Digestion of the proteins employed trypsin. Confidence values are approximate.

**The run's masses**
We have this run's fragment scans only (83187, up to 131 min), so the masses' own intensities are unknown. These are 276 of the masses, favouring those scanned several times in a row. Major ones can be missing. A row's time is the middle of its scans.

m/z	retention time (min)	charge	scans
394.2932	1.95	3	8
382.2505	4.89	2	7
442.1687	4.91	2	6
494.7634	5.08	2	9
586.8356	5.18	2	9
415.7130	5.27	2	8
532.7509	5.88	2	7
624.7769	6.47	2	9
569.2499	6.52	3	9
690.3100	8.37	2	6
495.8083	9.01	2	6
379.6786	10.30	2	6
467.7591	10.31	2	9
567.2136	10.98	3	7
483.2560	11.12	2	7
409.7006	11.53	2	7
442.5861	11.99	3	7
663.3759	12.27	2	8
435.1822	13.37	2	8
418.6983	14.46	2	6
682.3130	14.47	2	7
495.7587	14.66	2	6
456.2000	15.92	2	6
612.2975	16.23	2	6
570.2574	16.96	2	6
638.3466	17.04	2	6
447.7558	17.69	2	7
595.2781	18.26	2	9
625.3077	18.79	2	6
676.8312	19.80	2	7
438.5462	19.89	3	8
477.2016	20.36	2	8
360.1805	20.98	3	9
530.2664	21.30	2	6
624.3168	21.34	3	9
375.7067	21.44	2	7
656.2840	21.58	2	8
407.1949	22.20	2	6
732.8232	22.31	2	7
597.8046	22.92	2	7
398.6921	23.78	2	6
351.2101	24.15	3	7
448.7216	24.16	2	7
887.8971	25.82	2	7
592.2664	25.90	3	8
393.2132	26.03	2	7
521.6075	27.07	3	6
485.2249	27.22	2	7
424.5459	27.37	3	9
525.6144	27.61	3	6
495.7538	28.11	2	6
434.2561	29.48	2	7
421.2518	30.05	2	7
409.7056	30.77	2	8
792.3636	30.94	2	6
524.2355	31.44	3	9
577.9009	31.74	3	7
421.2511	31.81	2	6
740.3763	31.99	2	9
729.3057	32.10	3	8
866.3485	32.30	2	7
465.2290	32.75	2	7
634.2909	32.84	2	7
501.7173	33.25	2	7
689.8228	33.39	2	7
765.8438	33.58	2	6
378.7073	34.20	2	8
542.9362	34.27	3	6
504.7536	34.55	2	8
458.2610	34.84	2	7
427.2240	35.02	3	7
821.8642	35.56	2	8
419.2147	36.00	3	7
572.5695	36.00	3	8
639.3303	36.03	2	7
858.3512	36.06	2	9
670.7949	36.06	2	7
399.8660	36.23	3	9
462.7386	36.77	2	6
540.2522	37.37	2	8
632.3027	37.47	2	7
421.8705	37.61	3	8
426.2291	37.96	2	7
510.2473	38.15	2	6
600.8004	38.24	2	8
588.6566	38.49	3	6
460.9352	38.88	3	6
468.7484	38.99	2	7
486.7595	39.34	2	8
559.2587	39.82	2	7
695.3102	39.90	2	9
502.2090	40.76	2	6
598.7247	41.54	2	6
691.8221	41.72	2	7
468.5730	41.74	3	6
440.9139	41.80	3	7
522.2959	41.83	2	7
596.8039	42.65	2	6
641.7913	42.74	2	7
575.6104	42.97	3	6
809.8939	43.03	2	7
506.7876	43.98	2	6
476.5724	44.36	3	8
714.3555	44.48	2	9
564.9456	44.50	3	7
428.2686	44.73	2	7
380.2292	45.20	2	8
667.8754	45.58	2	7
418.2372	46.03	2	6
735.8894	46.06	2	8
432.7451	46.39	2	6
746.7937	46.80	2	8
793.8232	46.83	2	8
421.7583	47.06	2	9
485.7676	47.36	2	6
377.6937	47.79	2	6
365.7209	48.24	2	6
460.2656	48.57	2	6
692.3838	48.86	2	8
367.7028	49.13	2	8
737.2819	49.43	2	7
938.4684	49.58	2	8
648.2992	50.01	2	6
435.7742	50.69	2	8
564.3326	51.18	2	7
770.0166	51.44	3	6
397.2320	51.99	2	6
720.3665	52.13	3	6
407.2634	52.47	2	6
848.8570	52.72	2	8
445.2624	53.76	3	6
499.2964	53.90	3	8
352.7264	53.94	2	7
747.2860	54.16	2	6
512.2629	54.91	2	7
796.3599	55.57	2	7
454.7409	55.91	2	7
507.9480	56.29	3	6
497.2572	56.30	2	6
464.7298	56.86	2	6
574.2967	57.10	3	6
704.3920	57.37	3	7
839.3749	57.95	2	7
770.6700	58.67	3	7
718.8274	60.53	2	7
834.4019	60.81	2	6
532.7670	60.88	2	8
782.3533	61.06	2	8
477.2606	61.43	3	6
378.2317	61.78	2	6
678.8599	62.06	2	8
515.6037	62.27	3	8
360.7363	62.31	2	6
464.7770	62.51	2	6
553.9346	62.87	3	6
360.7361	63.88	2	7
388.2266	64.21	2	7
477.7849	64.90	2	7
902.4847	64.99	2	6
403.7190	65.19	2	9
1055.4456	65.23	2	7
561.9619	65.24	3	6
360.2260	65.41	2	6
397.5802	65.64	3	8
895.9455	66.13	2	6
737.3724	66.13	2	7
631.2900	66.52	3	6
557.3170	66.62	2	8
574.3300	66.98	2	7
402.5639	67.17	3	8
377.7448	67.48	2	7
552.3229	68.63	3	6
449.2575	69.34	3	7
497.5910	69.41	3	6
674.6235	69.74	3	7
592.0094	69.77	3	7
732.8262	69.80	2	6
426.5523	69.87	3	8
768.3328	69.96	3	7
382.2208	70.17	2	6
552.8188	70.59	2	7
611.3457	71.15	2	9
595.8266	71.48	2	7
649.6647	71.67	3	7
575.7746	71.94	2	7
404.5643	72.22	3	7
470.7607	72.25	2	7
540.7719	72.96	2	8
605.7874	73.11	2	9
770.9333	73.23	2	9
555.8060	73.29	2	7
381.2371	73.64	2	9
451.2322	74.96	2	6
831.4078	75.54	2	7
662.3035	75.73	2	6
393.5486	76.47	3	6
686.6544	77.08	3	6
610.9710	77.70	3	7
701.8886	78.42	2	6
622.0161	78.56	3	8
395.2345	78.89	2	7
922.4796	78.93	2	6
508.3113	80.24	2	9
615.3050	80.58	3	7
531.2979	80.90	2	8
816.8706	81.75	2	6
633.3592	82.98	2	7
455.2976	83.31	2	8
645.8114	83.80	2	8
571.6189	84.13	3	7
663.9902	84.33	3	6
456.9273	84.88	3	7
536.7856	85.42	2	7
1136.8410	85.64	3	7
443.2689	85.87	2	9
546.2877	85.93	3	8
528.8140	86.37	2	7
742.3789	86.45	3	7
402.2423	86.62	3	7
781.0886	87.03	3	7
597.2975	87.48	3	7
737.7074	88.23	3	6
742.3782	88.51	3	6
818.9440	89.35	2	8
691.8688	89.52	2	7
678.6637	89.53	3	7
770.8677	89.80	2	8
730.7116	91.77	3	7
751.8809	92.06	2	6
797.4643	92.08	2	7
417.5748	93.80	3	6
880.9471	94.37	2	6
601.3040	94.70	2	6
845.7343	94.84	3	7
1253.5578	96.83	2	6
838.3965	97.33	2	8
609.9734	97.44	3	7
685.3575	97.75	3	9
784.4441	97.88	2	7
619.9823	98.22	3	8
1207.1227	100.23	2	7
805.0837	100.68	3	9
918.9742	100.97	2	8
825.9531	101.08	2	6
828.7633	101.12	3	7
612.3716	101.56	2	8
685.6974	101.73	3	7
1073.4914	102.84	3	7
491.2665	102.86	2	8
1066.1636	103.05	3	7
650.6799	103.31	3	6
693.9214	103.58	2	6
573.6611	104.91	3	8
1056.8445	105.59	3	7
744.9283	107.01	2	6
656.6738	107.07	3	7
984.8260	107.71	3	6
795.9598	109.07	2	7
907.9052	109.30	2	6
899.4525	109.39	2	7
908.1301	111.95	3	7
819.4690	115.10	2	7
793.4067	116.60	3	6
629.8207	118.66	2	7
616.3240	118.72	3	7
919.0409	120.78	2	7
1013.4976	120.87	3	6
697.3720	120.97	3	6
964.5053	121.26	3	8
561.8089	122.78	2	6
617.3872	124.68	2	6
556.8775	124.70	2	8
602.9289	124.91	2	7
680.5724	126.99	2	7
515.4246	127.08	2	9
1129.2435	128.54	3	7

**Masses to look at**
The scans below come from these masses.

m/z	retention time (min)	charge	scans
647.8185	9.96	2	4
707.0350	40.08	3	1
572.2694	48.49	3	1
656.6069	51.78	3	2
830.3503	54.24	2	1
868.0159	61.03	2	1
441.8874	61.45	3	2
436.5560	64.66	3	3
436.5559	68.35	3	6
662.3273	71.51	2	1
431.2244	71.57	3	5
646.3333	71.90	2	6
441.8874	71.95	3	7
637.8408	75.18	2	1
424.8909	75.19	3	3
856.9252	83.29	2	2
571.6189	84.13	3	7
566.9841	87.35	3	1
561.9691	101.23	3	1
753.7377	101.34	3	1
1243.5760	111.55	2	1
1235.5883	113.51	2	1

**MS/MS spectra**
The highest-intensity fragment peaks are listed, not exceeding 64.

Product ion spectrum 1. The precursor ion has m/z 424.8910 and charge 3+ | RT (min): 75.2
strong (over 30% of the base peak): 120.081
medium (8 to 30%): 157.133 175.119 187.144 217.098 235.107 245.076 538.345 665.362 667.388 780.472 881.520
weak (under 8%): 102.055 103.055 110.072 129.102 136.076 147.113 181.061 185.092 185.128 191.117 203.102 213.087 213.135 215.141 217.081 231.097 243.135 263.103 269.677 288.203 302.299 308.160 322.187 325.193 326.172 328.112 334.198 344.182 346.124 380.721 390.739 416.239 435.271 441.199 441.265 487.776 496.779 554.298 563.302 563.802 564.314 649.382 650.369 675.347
Likeliest peptide: FDETIELHLR
Match probability: 99%
Ion assignments: 120.08: immonium F, 667.39: y5, 538.35: y4, 235.11: a2, 780.47: y6, 175.12: y1, 245.08: int. DE, 187.14: int. TI-CO, 881.52: y7, 263.10: b2, 288.20: y2, 346.12: int. DET, 390.74: y6++, 328.11: int. DET-H2O, 441.27: y7++, 217.08: int. DE-CO, 496.78: y8-H2O++, 213.09: int. ET-H2O, 213.14: y3++, 215.14: int. TI, 231.10: int. ET, 102.06: immonium E, 325.19: y5-H2O++, 110.07: immonium H, 203.10: int. ET-CO, 269.68: y4++, 334.20: y5++, 649.38: y5-H2O, 563.80: y9++ isotope, 563.30: y9++, 243.14: int. IE, 554.30: y9-H2O++, 326.17: int. ETI-H2O, 344.18: int. ETI

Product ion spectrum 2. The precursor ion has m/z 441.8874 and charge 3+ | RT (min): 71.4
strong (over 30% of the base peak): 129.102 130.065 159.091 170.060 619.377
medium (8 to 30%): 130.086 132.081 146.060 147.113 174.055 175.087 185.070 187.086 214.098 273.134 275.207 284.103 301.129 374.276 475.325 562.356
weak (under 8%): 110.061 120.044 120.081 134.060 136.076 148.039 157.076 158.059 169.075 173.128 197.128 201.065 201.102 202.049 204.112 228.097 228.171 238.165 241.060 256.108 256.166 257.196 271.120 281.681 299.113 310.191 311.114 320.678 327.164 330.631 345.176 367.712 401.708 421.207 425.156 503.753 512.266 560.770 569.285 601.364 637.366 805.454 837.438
Likeliest peptide: WNW[Dioxidation]WGSTVKK
Match probability: 65%
Runners-up: WNWW[Dioxidation]GSTVKK [25%]
Too few site-determining ions to place the modification firmly.
Ion assignments, taking the likeliest candidate: 159.09: immonium W, 129.10: y1-H2O, 619.38: y6, 147.11: y1, 275.21: y2, 562.36: y5, 284.10: b2-NH3, 475.33: y4, 130.09: y1-NH3, 301.13: b2, 273.13: a2, 374.28: y3, 257.20: y2-H2O, 228.17: int. VK, 805.45: y7, 238.17: y4++, 310.19: y6++, 601.36: y6-H2O, 569.29: y9++, 281.68: y5++, 512.27: y8++, 345.18: int. GSTV, 503.75: y8-NH3++, 560.77: y9-NH3++

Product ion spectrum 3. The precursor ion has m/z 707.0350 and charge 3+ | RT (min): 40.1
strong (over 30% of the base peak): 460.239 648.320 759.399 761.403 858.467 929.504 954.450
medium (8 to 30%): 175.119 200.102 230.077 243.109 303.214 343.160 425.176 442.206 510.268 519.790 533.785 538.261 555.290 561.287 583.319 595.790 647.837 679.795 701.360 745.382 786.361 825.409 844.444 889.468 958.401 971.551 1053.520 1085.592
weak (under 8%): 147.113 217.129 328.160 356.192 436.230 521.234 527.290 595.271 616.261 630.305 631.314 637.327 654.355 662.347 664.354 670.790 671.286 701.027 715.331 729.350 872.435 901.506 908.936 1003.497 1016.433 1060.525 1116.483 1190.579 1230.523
Likeliest peptide: ERGITISTAHVEYETEKR
Match probability: 90%
Ion assignments: 858.47: b8, 929.50: b9, 954.45: y7, 533.79: b10++, 1053.52: y8, 303.21: y2, 825.41: y6, 175.12: y1, 595.79: y9++, 583.32: b11++, 647.84: b12++, 701.36: prec-NH3+++, 701.03: prec-H2O+++, 662.35: y5, 901.51: a9, 631.31: y10++, 1190.58: y9, 908.94: b16++

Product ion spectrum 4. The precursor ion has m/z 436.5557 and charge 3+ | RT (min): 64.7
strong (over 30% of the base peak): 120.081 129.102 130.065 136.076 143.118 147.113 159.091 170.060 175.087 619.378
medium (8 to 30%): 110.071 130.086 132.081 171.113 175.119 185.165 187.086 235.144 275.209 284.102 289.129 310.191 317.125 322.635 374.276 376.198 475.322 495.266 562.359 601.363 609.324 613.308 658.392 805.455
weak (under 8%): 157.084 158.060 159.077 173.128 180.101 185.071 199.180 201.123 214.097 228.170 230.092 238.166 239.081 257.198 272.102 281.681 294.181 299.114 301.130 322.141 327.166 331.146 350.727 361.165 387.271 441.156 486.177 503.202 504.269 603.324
Likeliest peptide: WNW[Oxidation]WGSTVKK
Match probability: 90%
Ion assignments: 159.09: immonium W, 129.10: y1-H2O, 619.38: y6, 147.11: y1, 562.36: y5, 275.21: y2, 475.32: y4, 805.46: y7, 130.09: y1-NH3, 284.10: b2-NH3, 495.27: y8-H2O++, 374.28: y3, 601.36: y6-H2O, 310.19: y6++, 281.68: y5++, 238.17: y4++, 301.13: b2, 486.18: b3-NH3, 504.27: y8++, 503.20: b3, 257.20: y2-H2O

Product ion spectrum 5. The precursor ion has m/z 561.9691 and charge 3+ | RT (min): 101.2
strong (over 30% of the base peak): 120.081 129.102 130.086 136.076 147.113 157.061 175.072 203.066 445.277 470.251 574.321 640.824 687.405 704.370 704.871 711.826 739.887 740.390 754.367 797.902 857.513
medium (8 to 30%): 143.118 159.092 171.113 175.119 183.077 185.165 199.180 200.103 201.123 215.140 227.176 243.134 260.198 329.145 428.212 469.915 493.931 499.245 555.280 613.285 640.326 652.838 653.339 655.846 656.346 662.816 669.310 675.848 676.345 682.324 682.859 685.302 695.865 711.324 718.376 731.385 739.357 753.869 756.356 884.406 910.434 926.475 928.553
Likeliest peptide: AQEAVDAAAGILEGQIK
Match probability: 99%
Ion assignments: 687.41: y6, 129.10: y1-H2O, 147.11: y1, 130.09: y1-NH3, 574.32: y5, 857.51: y8, 445.28: y4, 756.36: b8, 200.10: b2, 884.41: b10, 329.15: b3, 260.20: y2, 183.08: b2-NH3, 928.55: y9, 428.21: int. QEAV, 499.25: b5

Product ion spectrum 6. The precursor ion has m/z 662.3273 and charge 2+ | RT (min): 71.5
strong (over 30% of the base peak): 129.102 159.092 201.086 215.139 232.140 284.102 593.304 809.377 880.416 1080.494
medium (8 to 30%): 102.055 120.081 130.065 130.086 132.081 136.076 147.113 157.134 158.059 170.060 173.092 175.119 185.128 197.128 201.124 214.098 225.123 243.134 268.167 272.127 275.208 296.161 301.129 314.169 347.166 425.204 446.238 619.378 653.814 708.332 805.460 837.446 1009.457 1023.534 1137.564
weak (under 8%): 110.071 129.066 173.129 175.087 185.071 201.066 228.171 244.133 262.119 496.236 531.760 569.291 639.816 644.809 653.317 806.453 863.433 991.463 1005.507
Compared with scan 4, the neutral mass is about 15.99 Da heavier. Shared peaks include scan 4's b2, y1, y2 and y6.
Likeliest peptide: WNWW[Dioxidation]GSTVKK
Match probability: 50%
Runners-up: WNW[Dioxidation]WGSTVKK [40%]
Too few site-determining ions to place the modification firmly.
Ion assignments, taking the likeliest candidate: 159.09: immonium W, 129.10: y1-H2O, 284.10: b2-NH3, 147.11: y1, 619.38: y6, 301.13: b2, 275.21: y2, 653.81: prec-NH3++, 1023.53: y8, 130.09: y1-NH3, 837.45: y7, 1137.56: y9, 653.32: prec-H2O++, 569.29: y9++, 1005.51: y8-H2O

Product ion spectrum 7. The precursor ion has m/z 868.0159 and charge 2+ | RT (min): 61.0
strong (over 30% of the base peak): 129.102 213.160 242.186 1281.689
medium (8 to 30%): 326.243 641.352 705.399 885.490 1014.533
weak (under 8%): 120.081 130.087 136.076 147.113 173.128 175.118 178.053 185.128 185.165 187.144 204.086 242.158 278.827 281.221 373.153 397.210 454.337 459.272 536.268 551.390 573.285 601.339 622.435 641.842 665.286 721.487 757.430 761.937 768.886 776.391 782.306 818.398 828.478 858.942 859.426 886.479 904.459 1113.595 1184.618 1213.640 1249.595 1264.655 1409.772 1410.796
Likeliest peptide: VLLKPAVEGAGVAAGGAVR
Match probability: 99%
Ion assignments: 1281.69: y15, 213.16: b2, 242.19: int. LK, 705.40: y16++, 885.49: y11, 326.24: b3, 1014.53: y12, 641.35: y15++, 185.17: a2, 761.94: y17++, 1113.60: y13, 757.43: y9, 175.12: y1, 1184.62: y14, 1409.77: y16, 601.34: y7, 454.34: b4, 1264.66: y15-NH3, 551.39: b5, 828.48: y10, 397.21: int. PAVE, 721.49: b7, 459.27: y5, 622.44: b6

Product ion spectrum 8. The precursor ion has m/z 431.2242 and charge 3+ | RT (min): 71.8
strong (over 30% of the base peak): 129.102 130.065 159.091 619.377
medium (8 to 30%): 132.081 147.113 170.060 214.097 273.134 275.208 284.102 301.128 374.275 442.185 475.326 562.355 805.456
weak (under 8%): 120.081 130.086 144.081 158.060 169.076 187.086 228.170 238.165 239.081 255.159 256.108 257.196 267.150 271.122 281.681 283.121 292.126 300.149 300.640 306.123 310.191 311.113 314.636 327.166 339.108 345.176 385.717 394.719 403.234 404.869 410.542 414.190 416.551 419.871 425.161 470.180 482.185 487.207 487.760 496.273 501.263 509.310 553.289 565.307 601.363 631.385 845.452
Compared with scan 4, this peptide measures about 15.99 Da lighter. The peaks in common include that scan's y3, y4, y4++, y5, y5++, y6, y6++ and y7. Moved by the same mass, divided by the ion's charge: scan 4's b3 to 487.21, y8++ to 496.27.
Likeliest peptide: WNWWGSTVKK
Match probability: 99%
Ion assignments: 159.09: immonium W, 619.38: y6, 129.10: y1-H2O, 805.46: y7, 284.10: b2-NH3, 273.13: a2, 275.21: y2, 301.13: b2, 147.11: y1, 562.36: y5, 475.33: y4, 374.28: y3, 345.18: int. GSTV, 281.68: y5++, 310.19: y6++, 130.09: y1-NH3, 238.17: y4++, 601.36: y6-H2O, 283.12: b2-H2O, 394.72: y7-NH3++, 403.23: y7++, 487.76: y8-NH3++, 228.17: int. VK, 257.20: y2-H2O, 487.21: b3, 553.29: y9++, 496.27: y8++, 470.18: b3-NH3

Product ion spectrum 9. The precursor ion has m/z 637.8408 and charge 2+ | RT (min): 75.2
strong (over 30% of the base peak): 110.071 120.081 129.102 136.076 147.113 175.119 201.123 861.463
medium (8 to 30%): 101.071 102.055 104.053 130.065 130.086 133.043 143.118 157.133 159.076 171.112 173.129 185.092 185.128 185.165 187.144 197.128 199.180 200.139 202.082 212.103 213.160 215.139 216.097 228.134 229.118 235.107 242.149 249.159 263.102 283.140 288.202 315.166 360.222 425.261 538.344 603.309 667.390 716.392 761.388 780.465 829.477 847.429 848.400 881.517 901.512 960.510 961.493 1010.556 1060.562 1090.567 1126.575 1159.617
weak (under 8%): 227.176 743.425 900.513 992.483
Likeliest peptide: FDETIELHLR via the M+2 peak
Match probability: 99%
Ion assignments: 120.08: immonium F, 175.12: y1, 110.07: immonium H, 263.10: b2, 667.39: y5, 235.11: a2, 102.06: immonium E, 881.52: y7, 1010.56: y8, 848.40: b7, 780.47: y6, 538.34: y4, 425.26: y3, 288.20: y2

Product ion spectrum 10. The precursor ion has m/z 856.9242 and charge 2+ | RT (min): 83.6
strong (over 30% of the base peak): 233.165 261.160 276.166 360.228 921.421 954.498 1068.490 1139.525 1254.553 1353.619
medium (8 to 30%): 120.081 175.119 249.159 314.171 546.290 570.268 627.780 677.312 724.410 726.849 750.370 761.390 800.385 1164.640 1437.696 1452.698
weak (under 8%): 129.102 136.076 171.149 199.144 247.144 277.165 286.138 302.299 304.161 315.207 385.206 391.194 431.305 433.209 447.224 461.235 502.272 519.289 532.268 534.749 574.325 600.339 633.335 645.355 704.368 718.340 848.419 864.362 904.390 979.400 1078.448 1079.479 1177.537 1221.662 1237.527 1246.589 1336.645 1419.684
Likeliest peptide: LFVVDAFC[Carbamidomethyl]GANKDTR
Match probability: 99%
Ion assignments: 261.16: b2, 276.17: y2, 1254.55: y11, 1068.49: y9, 360.23: b3, 921.42: y8, 233.17: a2, 1353.62: y12, 1139.53: y10, 761.39: y7, 726.85: y13++, 677.31: y12++, 1437.70: b13, 1452.70: y13, 120.08: immonium F, 627.78: y11++, 800.39: y14++, 314.17: int. VVD, 570.27: y10++, 175.12: y1, 633.34: y5, 391.19: y3, 574.33: b5, 848.42: prec-NH3++, 704.37: y6, 171.15: int. VV-CO, 247.14: int. FV, 904.39: y8-NH3, 645.36: b6, 519.29: y4, 1237.53: y11-NH3, 1177.54: b11-NH3, 286.14: int. VDA, 385.21: int. VVDA, 433.21: int. VDAF, 199.14: int. VV, 534.75: y9++, 718.34: y13-NH3++, 1419.68: b13-H2O

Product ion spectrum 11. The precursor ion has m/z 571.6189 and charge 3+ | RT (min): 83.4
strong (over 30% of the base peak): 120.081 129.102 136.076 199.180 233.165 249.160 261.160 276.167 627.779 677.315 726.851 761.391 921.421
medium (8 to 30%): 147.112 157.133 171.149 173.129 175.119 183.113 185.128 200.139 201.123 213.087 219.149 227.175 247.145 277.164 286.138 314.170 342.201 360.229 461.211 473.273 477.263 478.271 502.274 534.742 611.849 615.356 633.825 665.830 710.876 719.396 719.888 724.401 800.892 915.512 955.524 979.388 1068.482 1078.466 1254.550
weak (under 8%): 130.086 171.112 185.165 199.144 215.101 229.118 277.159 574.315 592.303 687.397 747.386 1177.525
The same neutral mass as scan 10, at another charge and at about the same time. Shared peaks include scan 10's y7, y8, y9, y9++, y11, y11++, y12++ and y13++.
Likeliest peptide: LFVVDAFC[Carbamidomethyl]GANKDTR
Match probability: 99%
Ion assignments: 120.08: immonium F, 276.17: y2, 233.17: a2, 261.16: b2, 677.32: y12++, 726.85: y13++, 761.39: y7, 921.42: y8, 627.78: y11++, 175.12: y1, 171.15: int. VV-CO, 1068.48: y9, 219.15: int. FV-CO, 1254.55: y11, 314.17: int. VVD, 247.15: int. FV, 286.14: int. VDA, 534.74: y9++, 360.23: b3, 461.21: y8++, 1177.53: b11-NH3, 215.10: int. VD, 199.14: int. VV

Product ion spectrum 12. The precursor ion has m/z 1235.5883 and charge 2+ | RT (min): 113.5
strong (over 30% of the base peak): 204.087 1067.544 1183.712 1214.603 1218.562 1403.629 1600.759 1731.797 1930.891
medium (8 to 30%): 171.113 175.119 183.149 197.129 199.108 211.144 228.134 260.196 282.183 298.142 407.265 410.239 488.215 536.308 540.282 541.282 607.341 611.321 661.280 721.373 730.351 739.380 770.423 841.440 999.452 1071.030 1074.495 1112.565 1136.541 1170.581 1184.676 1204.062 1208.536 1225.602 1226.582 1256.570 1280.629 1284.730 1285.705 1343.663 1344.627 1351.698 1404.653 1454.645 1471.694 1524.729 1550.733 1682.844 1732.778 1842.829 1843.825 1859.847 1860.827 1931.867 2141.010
Likeliest peptide: TPMPIAQMEQEFPEAYAEFLK
Match probability: 99%
Ion assignments: 1067.54: y9, 1214.60: y10, 1930.89: y16, 1731.80: y14, 1600.76: y13, 1403.63: b12, 1343.66: y11, 1071.03: y18++, 770.42: y6, 607.34: y5, 1471.69: y12, 410.24: int. PIAQ, 183.15: int. PI-CO, 541.28: int. PIAQM, 841.44: y7, 540.28: b5, 211.14: int. PI, 260.20: y2, 407.27: y3, 1859.85: y15, 199.11: b2, 999.45: b9, 2141.01: y18, 1226.58: prec-H2O++, 661.28: int. PEAYAE, 1136.54: y19++, 739.38: b7, 1843.83: y15-NH3 isotope, 1256.57: b11, 282.18: int. PIA, 298.14: int. PEA, 1842.83: y15-NH3, 536.31: y4, 611.32: b6, 721.37: b7-H2O, 171.11: a2

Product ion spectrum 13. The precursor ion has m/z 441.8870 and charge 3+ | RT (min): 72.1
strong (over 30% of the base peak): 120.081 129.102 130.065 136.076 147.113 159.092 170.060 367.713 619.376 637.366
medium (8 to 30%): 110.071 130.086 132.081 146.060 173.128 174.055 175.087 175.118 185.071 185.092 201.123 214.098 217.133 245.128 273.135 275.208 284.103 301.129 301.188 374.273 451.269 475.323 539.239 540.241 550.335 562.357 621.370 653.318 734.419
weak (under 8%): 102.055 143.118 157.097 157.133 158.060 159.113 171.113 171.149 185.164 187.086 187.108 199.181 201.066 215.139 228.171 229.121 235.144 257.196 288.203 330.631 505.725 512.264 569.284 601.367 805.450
Against scan 8, this peptide measures about 31.99 Da heavier. The peaks in common include scan 8's b2, y1, y2, y3, y4, y5, y6 and y7. Moved by the same mass, divided by the ion's charge: scan 8's y8++ to 512.26, y9++ to 569.28.
Likeliest peptide: WNW[Dioxidation]WGSTVKK
Match probability: 85%
Runners-up: WNWW[Dioxidation]GSTVKK [5%]
Too few site-determining ions to place the modification firmly.
Ion assignments, taking the likeliest candidate: 159.09: immonium W, 129.10: y1-H2O, 147.11: y1, 619.38: y6, 275.21: y2, 130.09: y1-NH3, 284.10: b2-NH3, 562.36: y5, 475.32: y4, 301.13: b2, 273.14: a2, 374.27: y3, 301.19: y6-H2O++, 569.28: y9++, 805.45: y7, 601.37: y6-H2O, 512.26: y8++, 257.20: y2-H2O

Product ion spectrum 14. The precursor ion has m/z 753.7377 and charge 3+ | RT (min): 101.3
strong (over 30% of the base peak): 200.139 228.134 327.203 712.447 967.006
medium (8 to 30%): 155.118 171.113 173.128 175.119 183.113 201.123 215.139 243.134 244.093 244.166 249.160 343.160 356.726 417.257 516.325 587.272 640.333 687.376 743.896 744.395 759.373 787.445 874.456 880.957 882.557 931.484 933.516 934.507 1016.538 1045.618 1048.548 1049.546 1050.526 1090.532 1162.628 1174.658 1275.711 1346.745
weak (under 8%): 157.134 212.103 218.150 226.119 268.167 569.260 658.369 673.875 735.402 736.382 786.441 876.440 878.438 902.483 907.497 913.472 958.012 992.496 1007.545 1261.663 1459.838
Likeliest peptide: NLVATGDEIATEYGIPVVNKR
Match probability: 99%
Ion assignments: 200.14: a2, 712.45: y6, 228.13: b2, 967.01: y18++, 327.20: b3, 1346.75: y12, 1045.62: y9, 882.56: y8, 1275.71: y11, 1016.54: y19++, 931.48: y17++, 175.12: y1, 215.14: int. EI-CO, 1174.66: y10, 880.96: y16++, 356.73: y6++, 171.11: int. VA, 417.26: y3, 243.13: int. EI, 516.33: y4, 673.88: y12++, 268.17: int. GIP, 1459.84: y13

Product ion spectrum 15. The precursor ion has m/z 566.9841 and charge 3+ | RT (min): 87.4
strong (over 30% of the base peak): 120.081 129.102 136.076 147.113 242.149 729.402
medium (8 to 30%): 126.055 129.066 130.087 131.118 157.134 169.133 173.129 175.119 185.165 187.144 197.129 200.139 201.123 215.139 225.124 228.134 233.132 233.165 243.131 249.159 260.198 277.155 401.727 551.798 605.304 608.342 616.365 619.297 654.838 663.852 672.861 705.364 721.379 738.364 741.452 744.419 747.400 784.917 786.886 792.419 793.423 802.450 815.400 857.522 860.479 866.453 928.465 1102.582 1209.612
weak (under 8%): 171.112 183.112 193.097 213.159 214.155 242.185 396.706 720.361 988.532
Likeliest peptide: IQLELNQVK[Methyl]SEIDR
Match probability: 35%
Runners-up: IQLELNQVKSEID[Methyl]R [5%]; other [60%]
Too few site-determining ions to place the modification firmly.
Ion assignments, taking the likeliest candidate: 729.40: y12++, 242.15: b2, 175.12: y1, 672.86: y11++, 608.34: y10++, 619.30: y5, 784.92: y13-NH3++, 225.12: b2-NH3, 551.80: y9++, 793.42: y13++, 860.48: y7, 663.85: y11-H2O++, 1102.58: y9, 988.53: y8, 214.16: a2

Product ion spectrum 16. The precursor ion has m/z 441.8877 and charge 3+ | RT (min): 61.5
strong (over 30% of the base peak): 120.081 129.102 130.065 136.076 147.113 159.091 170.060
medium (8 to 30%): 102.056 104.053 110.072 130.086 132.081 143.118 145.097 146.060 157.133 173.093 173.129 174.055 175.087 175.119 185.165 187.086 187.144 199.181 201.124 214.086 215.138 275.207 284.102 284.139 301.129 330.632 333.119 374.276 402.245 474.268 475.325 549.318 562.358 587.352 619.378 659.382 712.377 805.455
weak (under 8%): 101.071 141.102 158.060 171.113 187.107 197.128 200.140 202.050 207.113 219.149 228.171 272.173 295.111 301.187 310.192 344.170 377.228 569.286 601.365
Same precursor as scan 13, but 11 min earlier. The peaks in common include scan 13's y1, y2, y3, y4, y5, y6, y7 and y9++.
Likeliest peptide: WNW[Dioxidation]WGSTVKK
Match probability: 85%
Runners-up: other [15%]
Ion assignments: 129.10: y1-H2O, 159.09: immonium W, 147.11: y1, 619.38: y6, 130.09: y1-NH3, 275.21: y2, 284.10: b2-NH3, 475.33: y4, 562.36: y5, 301.13: b2, 805.46: y7, 374.28: y3, 569.29: y9++, 301.19: y6-H2O++, 310.19: y6++, 601.37: y6-H2O

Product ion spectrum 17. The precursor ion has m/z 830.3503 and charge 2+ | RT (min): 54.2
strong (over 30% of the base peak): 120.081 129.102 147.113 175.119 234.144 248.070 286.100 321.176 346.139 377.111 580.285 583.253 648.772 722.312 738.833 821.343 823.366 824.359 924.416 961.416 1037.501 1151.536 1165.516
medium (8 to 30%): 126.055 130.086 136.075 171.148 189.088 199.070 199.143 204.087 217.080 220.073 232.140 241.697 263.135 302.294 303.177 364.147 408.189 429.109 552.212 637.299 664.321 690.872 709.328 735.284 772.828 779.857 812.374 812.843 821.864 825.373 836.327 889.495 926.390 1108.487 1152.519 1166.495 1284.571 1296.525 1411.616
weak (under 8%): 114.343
Likeliest peptide: DTFMGFHC[Carbamidomethyl]GNTASSK
Match probability: 99%
Ion assignments: 129.10: y1-H2O, 120.08: immonium F, 824.36: y8, 961.42: y9, 1165.52: y11, 147.11: y1, 346.14: b3-H2O, 722.31: y13++, 234.14: y2, 648.77: y12++, 321.18: y3, 821.34: prec-H2O++, 583.25: y11++, 364.15: b3, 217.08: b2, 664.32: y7, 130.09: y1-NH3, 1296.53: y12, 772.83: y14++, 552.21: b5, 1108.49: y10, 199.07: b2-H2O, 836.33: b7, 189.09: a2

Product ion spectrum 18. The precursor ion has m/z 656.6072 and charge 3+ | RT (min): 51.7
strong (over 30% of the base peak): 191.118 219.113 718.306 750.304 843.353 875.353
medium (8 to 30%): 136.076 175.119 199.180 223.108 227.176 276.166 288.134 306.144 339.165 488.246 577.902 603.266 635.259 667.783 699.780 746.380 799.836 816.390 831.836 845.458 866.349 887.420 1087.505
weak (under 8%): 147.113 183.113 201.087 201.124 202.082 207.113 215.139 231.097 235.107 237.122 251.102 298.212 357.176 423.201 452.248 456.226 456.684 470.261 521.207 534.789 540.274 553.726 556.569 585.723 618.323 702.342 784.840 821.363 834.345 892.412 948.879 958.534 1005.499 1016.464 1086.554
Likeliest peptide: AFSYTEVEEC[Carbamidomethyl]GC[Carbamidomethyl]M[Oxidation]GRR
Match probability: 99%
Ion assignments: 843.35: y14-CH4SO++, 875.35: y14++, 191.12: a2, 750.30: y12++, 219.11: b2, 718.31: y12-CH4SO++, 831.84: y13++, 799.84: y13-CH4SO++, 635.26: y10++, 699.78: y11++, 136.08: immonium Y, 223.11: int. SY-CO, 306.14: b3, 667.78: y11-CH4SO++, 175.12: y1, 866.35: y14-H2O++, 288.13: b3-H2O, 585.72: y9++, 521.21: y8++, 251.10: int. SY, 235.11: int. FS, 456.68: y7++, 553.73: y9-CH4SO++, 231.10: int. TE, 948.88: y15++, 207.11: int. FS-CO

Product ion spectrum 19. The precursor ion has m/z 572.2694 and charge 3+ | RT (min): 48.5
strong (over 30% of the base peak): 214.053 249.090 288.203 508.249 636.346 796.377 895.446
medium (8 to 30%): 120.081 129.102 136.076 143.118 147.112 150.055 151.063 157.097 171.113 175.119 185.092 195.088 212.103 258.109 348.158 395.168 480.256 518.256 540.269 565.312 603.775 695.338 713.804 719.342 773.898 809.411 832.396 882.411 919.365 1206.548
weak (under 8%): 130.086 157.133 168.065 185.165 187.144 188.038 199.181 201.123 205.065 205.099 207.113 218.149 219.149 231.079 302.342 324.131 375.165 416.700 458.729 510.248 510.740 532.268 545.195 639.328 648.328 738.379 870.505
Likeliest peptide: HGEAIPNYHYEDLR via the M+1 peak
Match probability: 99%
Ion assignments: 288.20: y2, 508.25: b5, 136.08: immonium Y, 175.12: y1, 695.34: y5, 1206.55: y9, 258.11: int. GEA, 395.17: b4, 195.09: b2, 832.40: y6, 882.41: b8, 713.80: b12++, 603.78: y9++, 480.26: a5, 719.34: b7, 532.27: y4, 416.70: y6++, 545.20: int. HYED, 324.13: b3, 510.25: b9++, 375.17: int. PNY

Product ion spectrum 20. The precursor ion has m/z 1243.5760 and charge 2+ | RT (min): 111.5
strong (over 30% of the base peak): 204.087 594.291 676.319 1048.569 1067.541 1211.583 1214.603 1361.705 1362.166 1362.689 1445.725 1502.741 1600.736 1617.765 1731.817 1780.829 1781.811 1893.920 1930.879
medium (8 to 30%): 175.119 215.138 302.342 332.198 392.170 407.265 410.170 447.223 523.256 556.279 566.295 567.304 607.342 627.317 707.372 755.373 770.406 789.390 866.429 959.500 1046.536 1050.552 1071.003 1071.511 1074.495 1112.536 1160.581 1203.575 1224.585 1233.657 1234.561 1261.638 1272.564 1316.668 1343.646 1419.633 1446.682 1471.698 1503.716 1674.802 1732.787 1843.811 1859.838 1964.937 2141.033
Compared with scan 12, the neutral mass is about 15.98 Da heavier. Recurring here: that scan's y10, y11, y12, y13, y14, y15, y16 and y18. Shifted by that mass: that scan's b7 to 755.37, b11 to 1272.56, b12 to 1419.63.
Likeliest peptide: TPM[Oxidation]PIAQMEQEFPEAYAEFLK
Match probability: 90%
Ion assignments: 1067.54: y9, 1211.58: prec-CH4SO++, 1600.74: y13, 1930.88: y16, 1214.60: y10, 1731.82: y14, 1343.65: y11, 1471.70: y12, 607.34: y5, 1859.84: y15, 556.28: b5, 1419.63: b12, 1071.51: y18++ isotope, 2141.03: y18, 770.41: y6, 627.32: b6, 407.27: y3, 1272.56: b11, 1234.56: prec-H2O++, 755.37: b7, 1071.00: y18++

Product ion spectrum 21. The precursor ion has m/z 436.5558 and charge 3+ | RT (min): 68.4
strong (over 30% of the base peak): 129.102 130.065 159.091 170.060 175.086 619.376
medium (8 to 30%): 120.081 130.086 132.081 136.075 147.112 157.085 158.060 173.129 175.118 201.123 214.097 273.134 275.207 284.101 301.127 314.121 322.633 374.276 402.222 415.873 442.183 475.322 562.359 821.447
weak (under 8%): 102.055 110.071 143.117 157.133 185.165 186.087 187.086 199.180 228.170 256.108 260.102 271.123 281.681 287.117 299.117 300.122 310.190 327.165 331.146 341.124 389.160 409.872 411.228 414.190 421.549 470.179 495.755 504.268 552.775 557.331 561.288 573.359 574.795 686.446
The same precursor as scan 4, but 4 min later. A modification may sit on another residue here, which would move the fragments between the two sites. Recurring here: scan 4's y2, y3, y4, y5, y5++, y6, y6++ and y8++.
Likeliest peptide: WNWW[Oxidation]GSTVKK
Match probability: 90%
Ion assignments: 159.09: immonium W, 129.10: y1-H2O, 619.38: y6, 147.11: y1, 475.32: y4, 275.21: y2, 273.13: a2, 173.13: int. TV-CO, 301.13: b2, 284.10: b2-NH3, 130.09: y1-NH3, 821.45: y7, 201.12: int. TV, 562.36: y5, 374.28: y3, 402.22: y7-H2O++, 310.19: y6++, 504.27: y8++, 411.23: y7++, 281.68: y5++, 561.29: y9++, 495.76: y8-NH3++, 228.17: int. VK, 552.78: y9-NH3++, 470.18: b3-NH3, 260.10: int. W[Oxidation]G, 389.16: int. WW[Oxidation]

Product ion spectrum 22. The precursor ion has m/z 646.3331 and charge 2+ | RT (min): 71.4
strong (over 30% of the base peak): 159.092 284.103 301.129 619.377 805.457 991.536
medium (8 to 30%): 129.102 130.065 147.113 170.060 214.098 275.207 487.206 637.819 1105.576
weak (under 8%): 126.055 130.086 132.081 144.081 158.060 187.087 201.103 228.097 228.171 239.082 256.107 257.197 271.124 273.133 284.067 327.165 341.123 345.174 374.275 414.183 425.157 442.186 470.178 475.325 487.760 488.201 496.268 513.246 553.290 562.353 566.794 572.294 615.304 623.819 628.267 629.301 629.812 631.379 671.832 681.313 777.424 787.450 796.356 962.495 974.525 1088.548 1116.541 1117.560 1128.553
Same neutral mass as scan 8, in a different charge state and at about the same time. Shared peaks include that scan's y2, y3, y4, y5, y6, y7, y8++ and y9++.
Likeliest peptide: WNWWGSTVKK
Match probability: 99%
Ion assignments: 159.09: immonium W, 301.13: b2, 991.54: y8, 284.10: b2-NH3, 619.38: y6, 805.46: y7, 129.10: y1-H2O, 1105.58: y9, 147.11: y1, 637.82: prec-NH3++, 487.21: b3, 275.21: y2, 273.13: a2, 345.17: int. GSTV, 130.09: y1-NH3, 562.35: y5, 496.27: y8++, 553.29: y9++, 374.28: y3, 487.76: y8-NH3++, 470.18: b3-NH3, 475.33: y4, 1088.55: y9-NH3, 787.45: y7-H2O, 228.17: int. VK, 257.20: y2-H2O

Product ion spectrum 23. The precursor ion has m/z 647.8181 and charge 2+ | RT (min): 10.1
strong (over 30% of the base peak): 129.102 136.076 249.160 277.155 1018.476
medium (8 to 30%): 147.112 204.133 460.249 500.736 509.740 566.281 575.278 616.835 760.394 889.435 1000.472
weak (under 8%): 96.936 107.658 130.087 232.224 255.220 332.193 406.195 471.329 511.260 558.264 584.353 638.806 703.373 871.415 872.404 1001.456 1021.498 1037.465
Likeliest peptide: YIEEGKDQQGK
Match probability: 99%
Ion assignments: 249.16: a2, 1018.48: y9, 136.08: immonium Y, 277.16: b2, 129.10: y1-H2O, 760.39: y7, 889.44: y8, 500.74: y9-H2O++, 509.74: y9++, 460.25: y4, 566.28: y10++, 1000.47: y9-H2O, 575.28: y5, 147.11: y1, 204.13: y2, 130.09: y1-NH3, 638.81: prec-H2O++, 1001.46: y9-NH3, 406.20: b3, 872.40: y8-NH3, 871.42: y8-H2O, 332.19: y3, 703.37: y6

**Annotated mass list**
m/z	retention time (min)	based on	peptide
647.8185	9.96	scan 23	YIEEGKDQQGK
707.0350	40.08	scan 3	ERGITISTAHVEYETEKR
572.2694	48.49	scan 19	HGEAIPNYHYEDLR via the M+1 peak
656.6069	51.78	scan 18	AFSYTEVEEC[Carbamidomethyl]GC[Carbamidomethyl]M[Oxidation]GRR
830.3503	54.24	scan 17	DTFMGFHC[Carbamidomethyl]GNTASSK
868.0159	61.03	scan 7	VLLKPAVEGAGVAAGGAVR
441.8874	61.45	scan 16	WNW[Dioxidation]WGSTVKK
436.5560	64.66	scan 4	WNW[Oxidation]WGSTVKK
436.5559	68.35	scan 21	WNWW[Oxidation]GSTVKK
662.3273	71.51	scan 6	WNWW[Dioxidation]GSTVKK (site uncertain)
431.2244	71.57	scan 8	WNWWGSTVKK
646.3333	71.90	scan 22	WNWWGSTVKK
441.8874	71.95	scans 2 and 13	WNW[Dioxidation]WGSTVKK (site uncertain)
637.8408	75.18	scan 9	FDETIELHLR via the M+2 peak
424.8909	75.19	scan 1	FDETIELHLR
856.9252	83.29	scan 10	LFVVDAFC[Carbamidomethyl]GANKDTR
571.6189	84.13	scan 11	LFVVDAFC[Carbamidomethyl]GANKDTR
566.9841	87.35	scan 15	IQLELNQVK[Methyl]SEIDR (only a guess)
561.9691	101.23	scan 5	AQEAVDAAAGILEGQIK
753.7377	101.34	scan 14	NLVATGDEIATEYGIPVVNKR
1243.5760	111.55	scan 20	TPM[Oxidation]PIAQMEQEFPEAYAEFLK
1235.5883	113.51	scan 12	TPMPIAQMEQEFPEAYAEFLK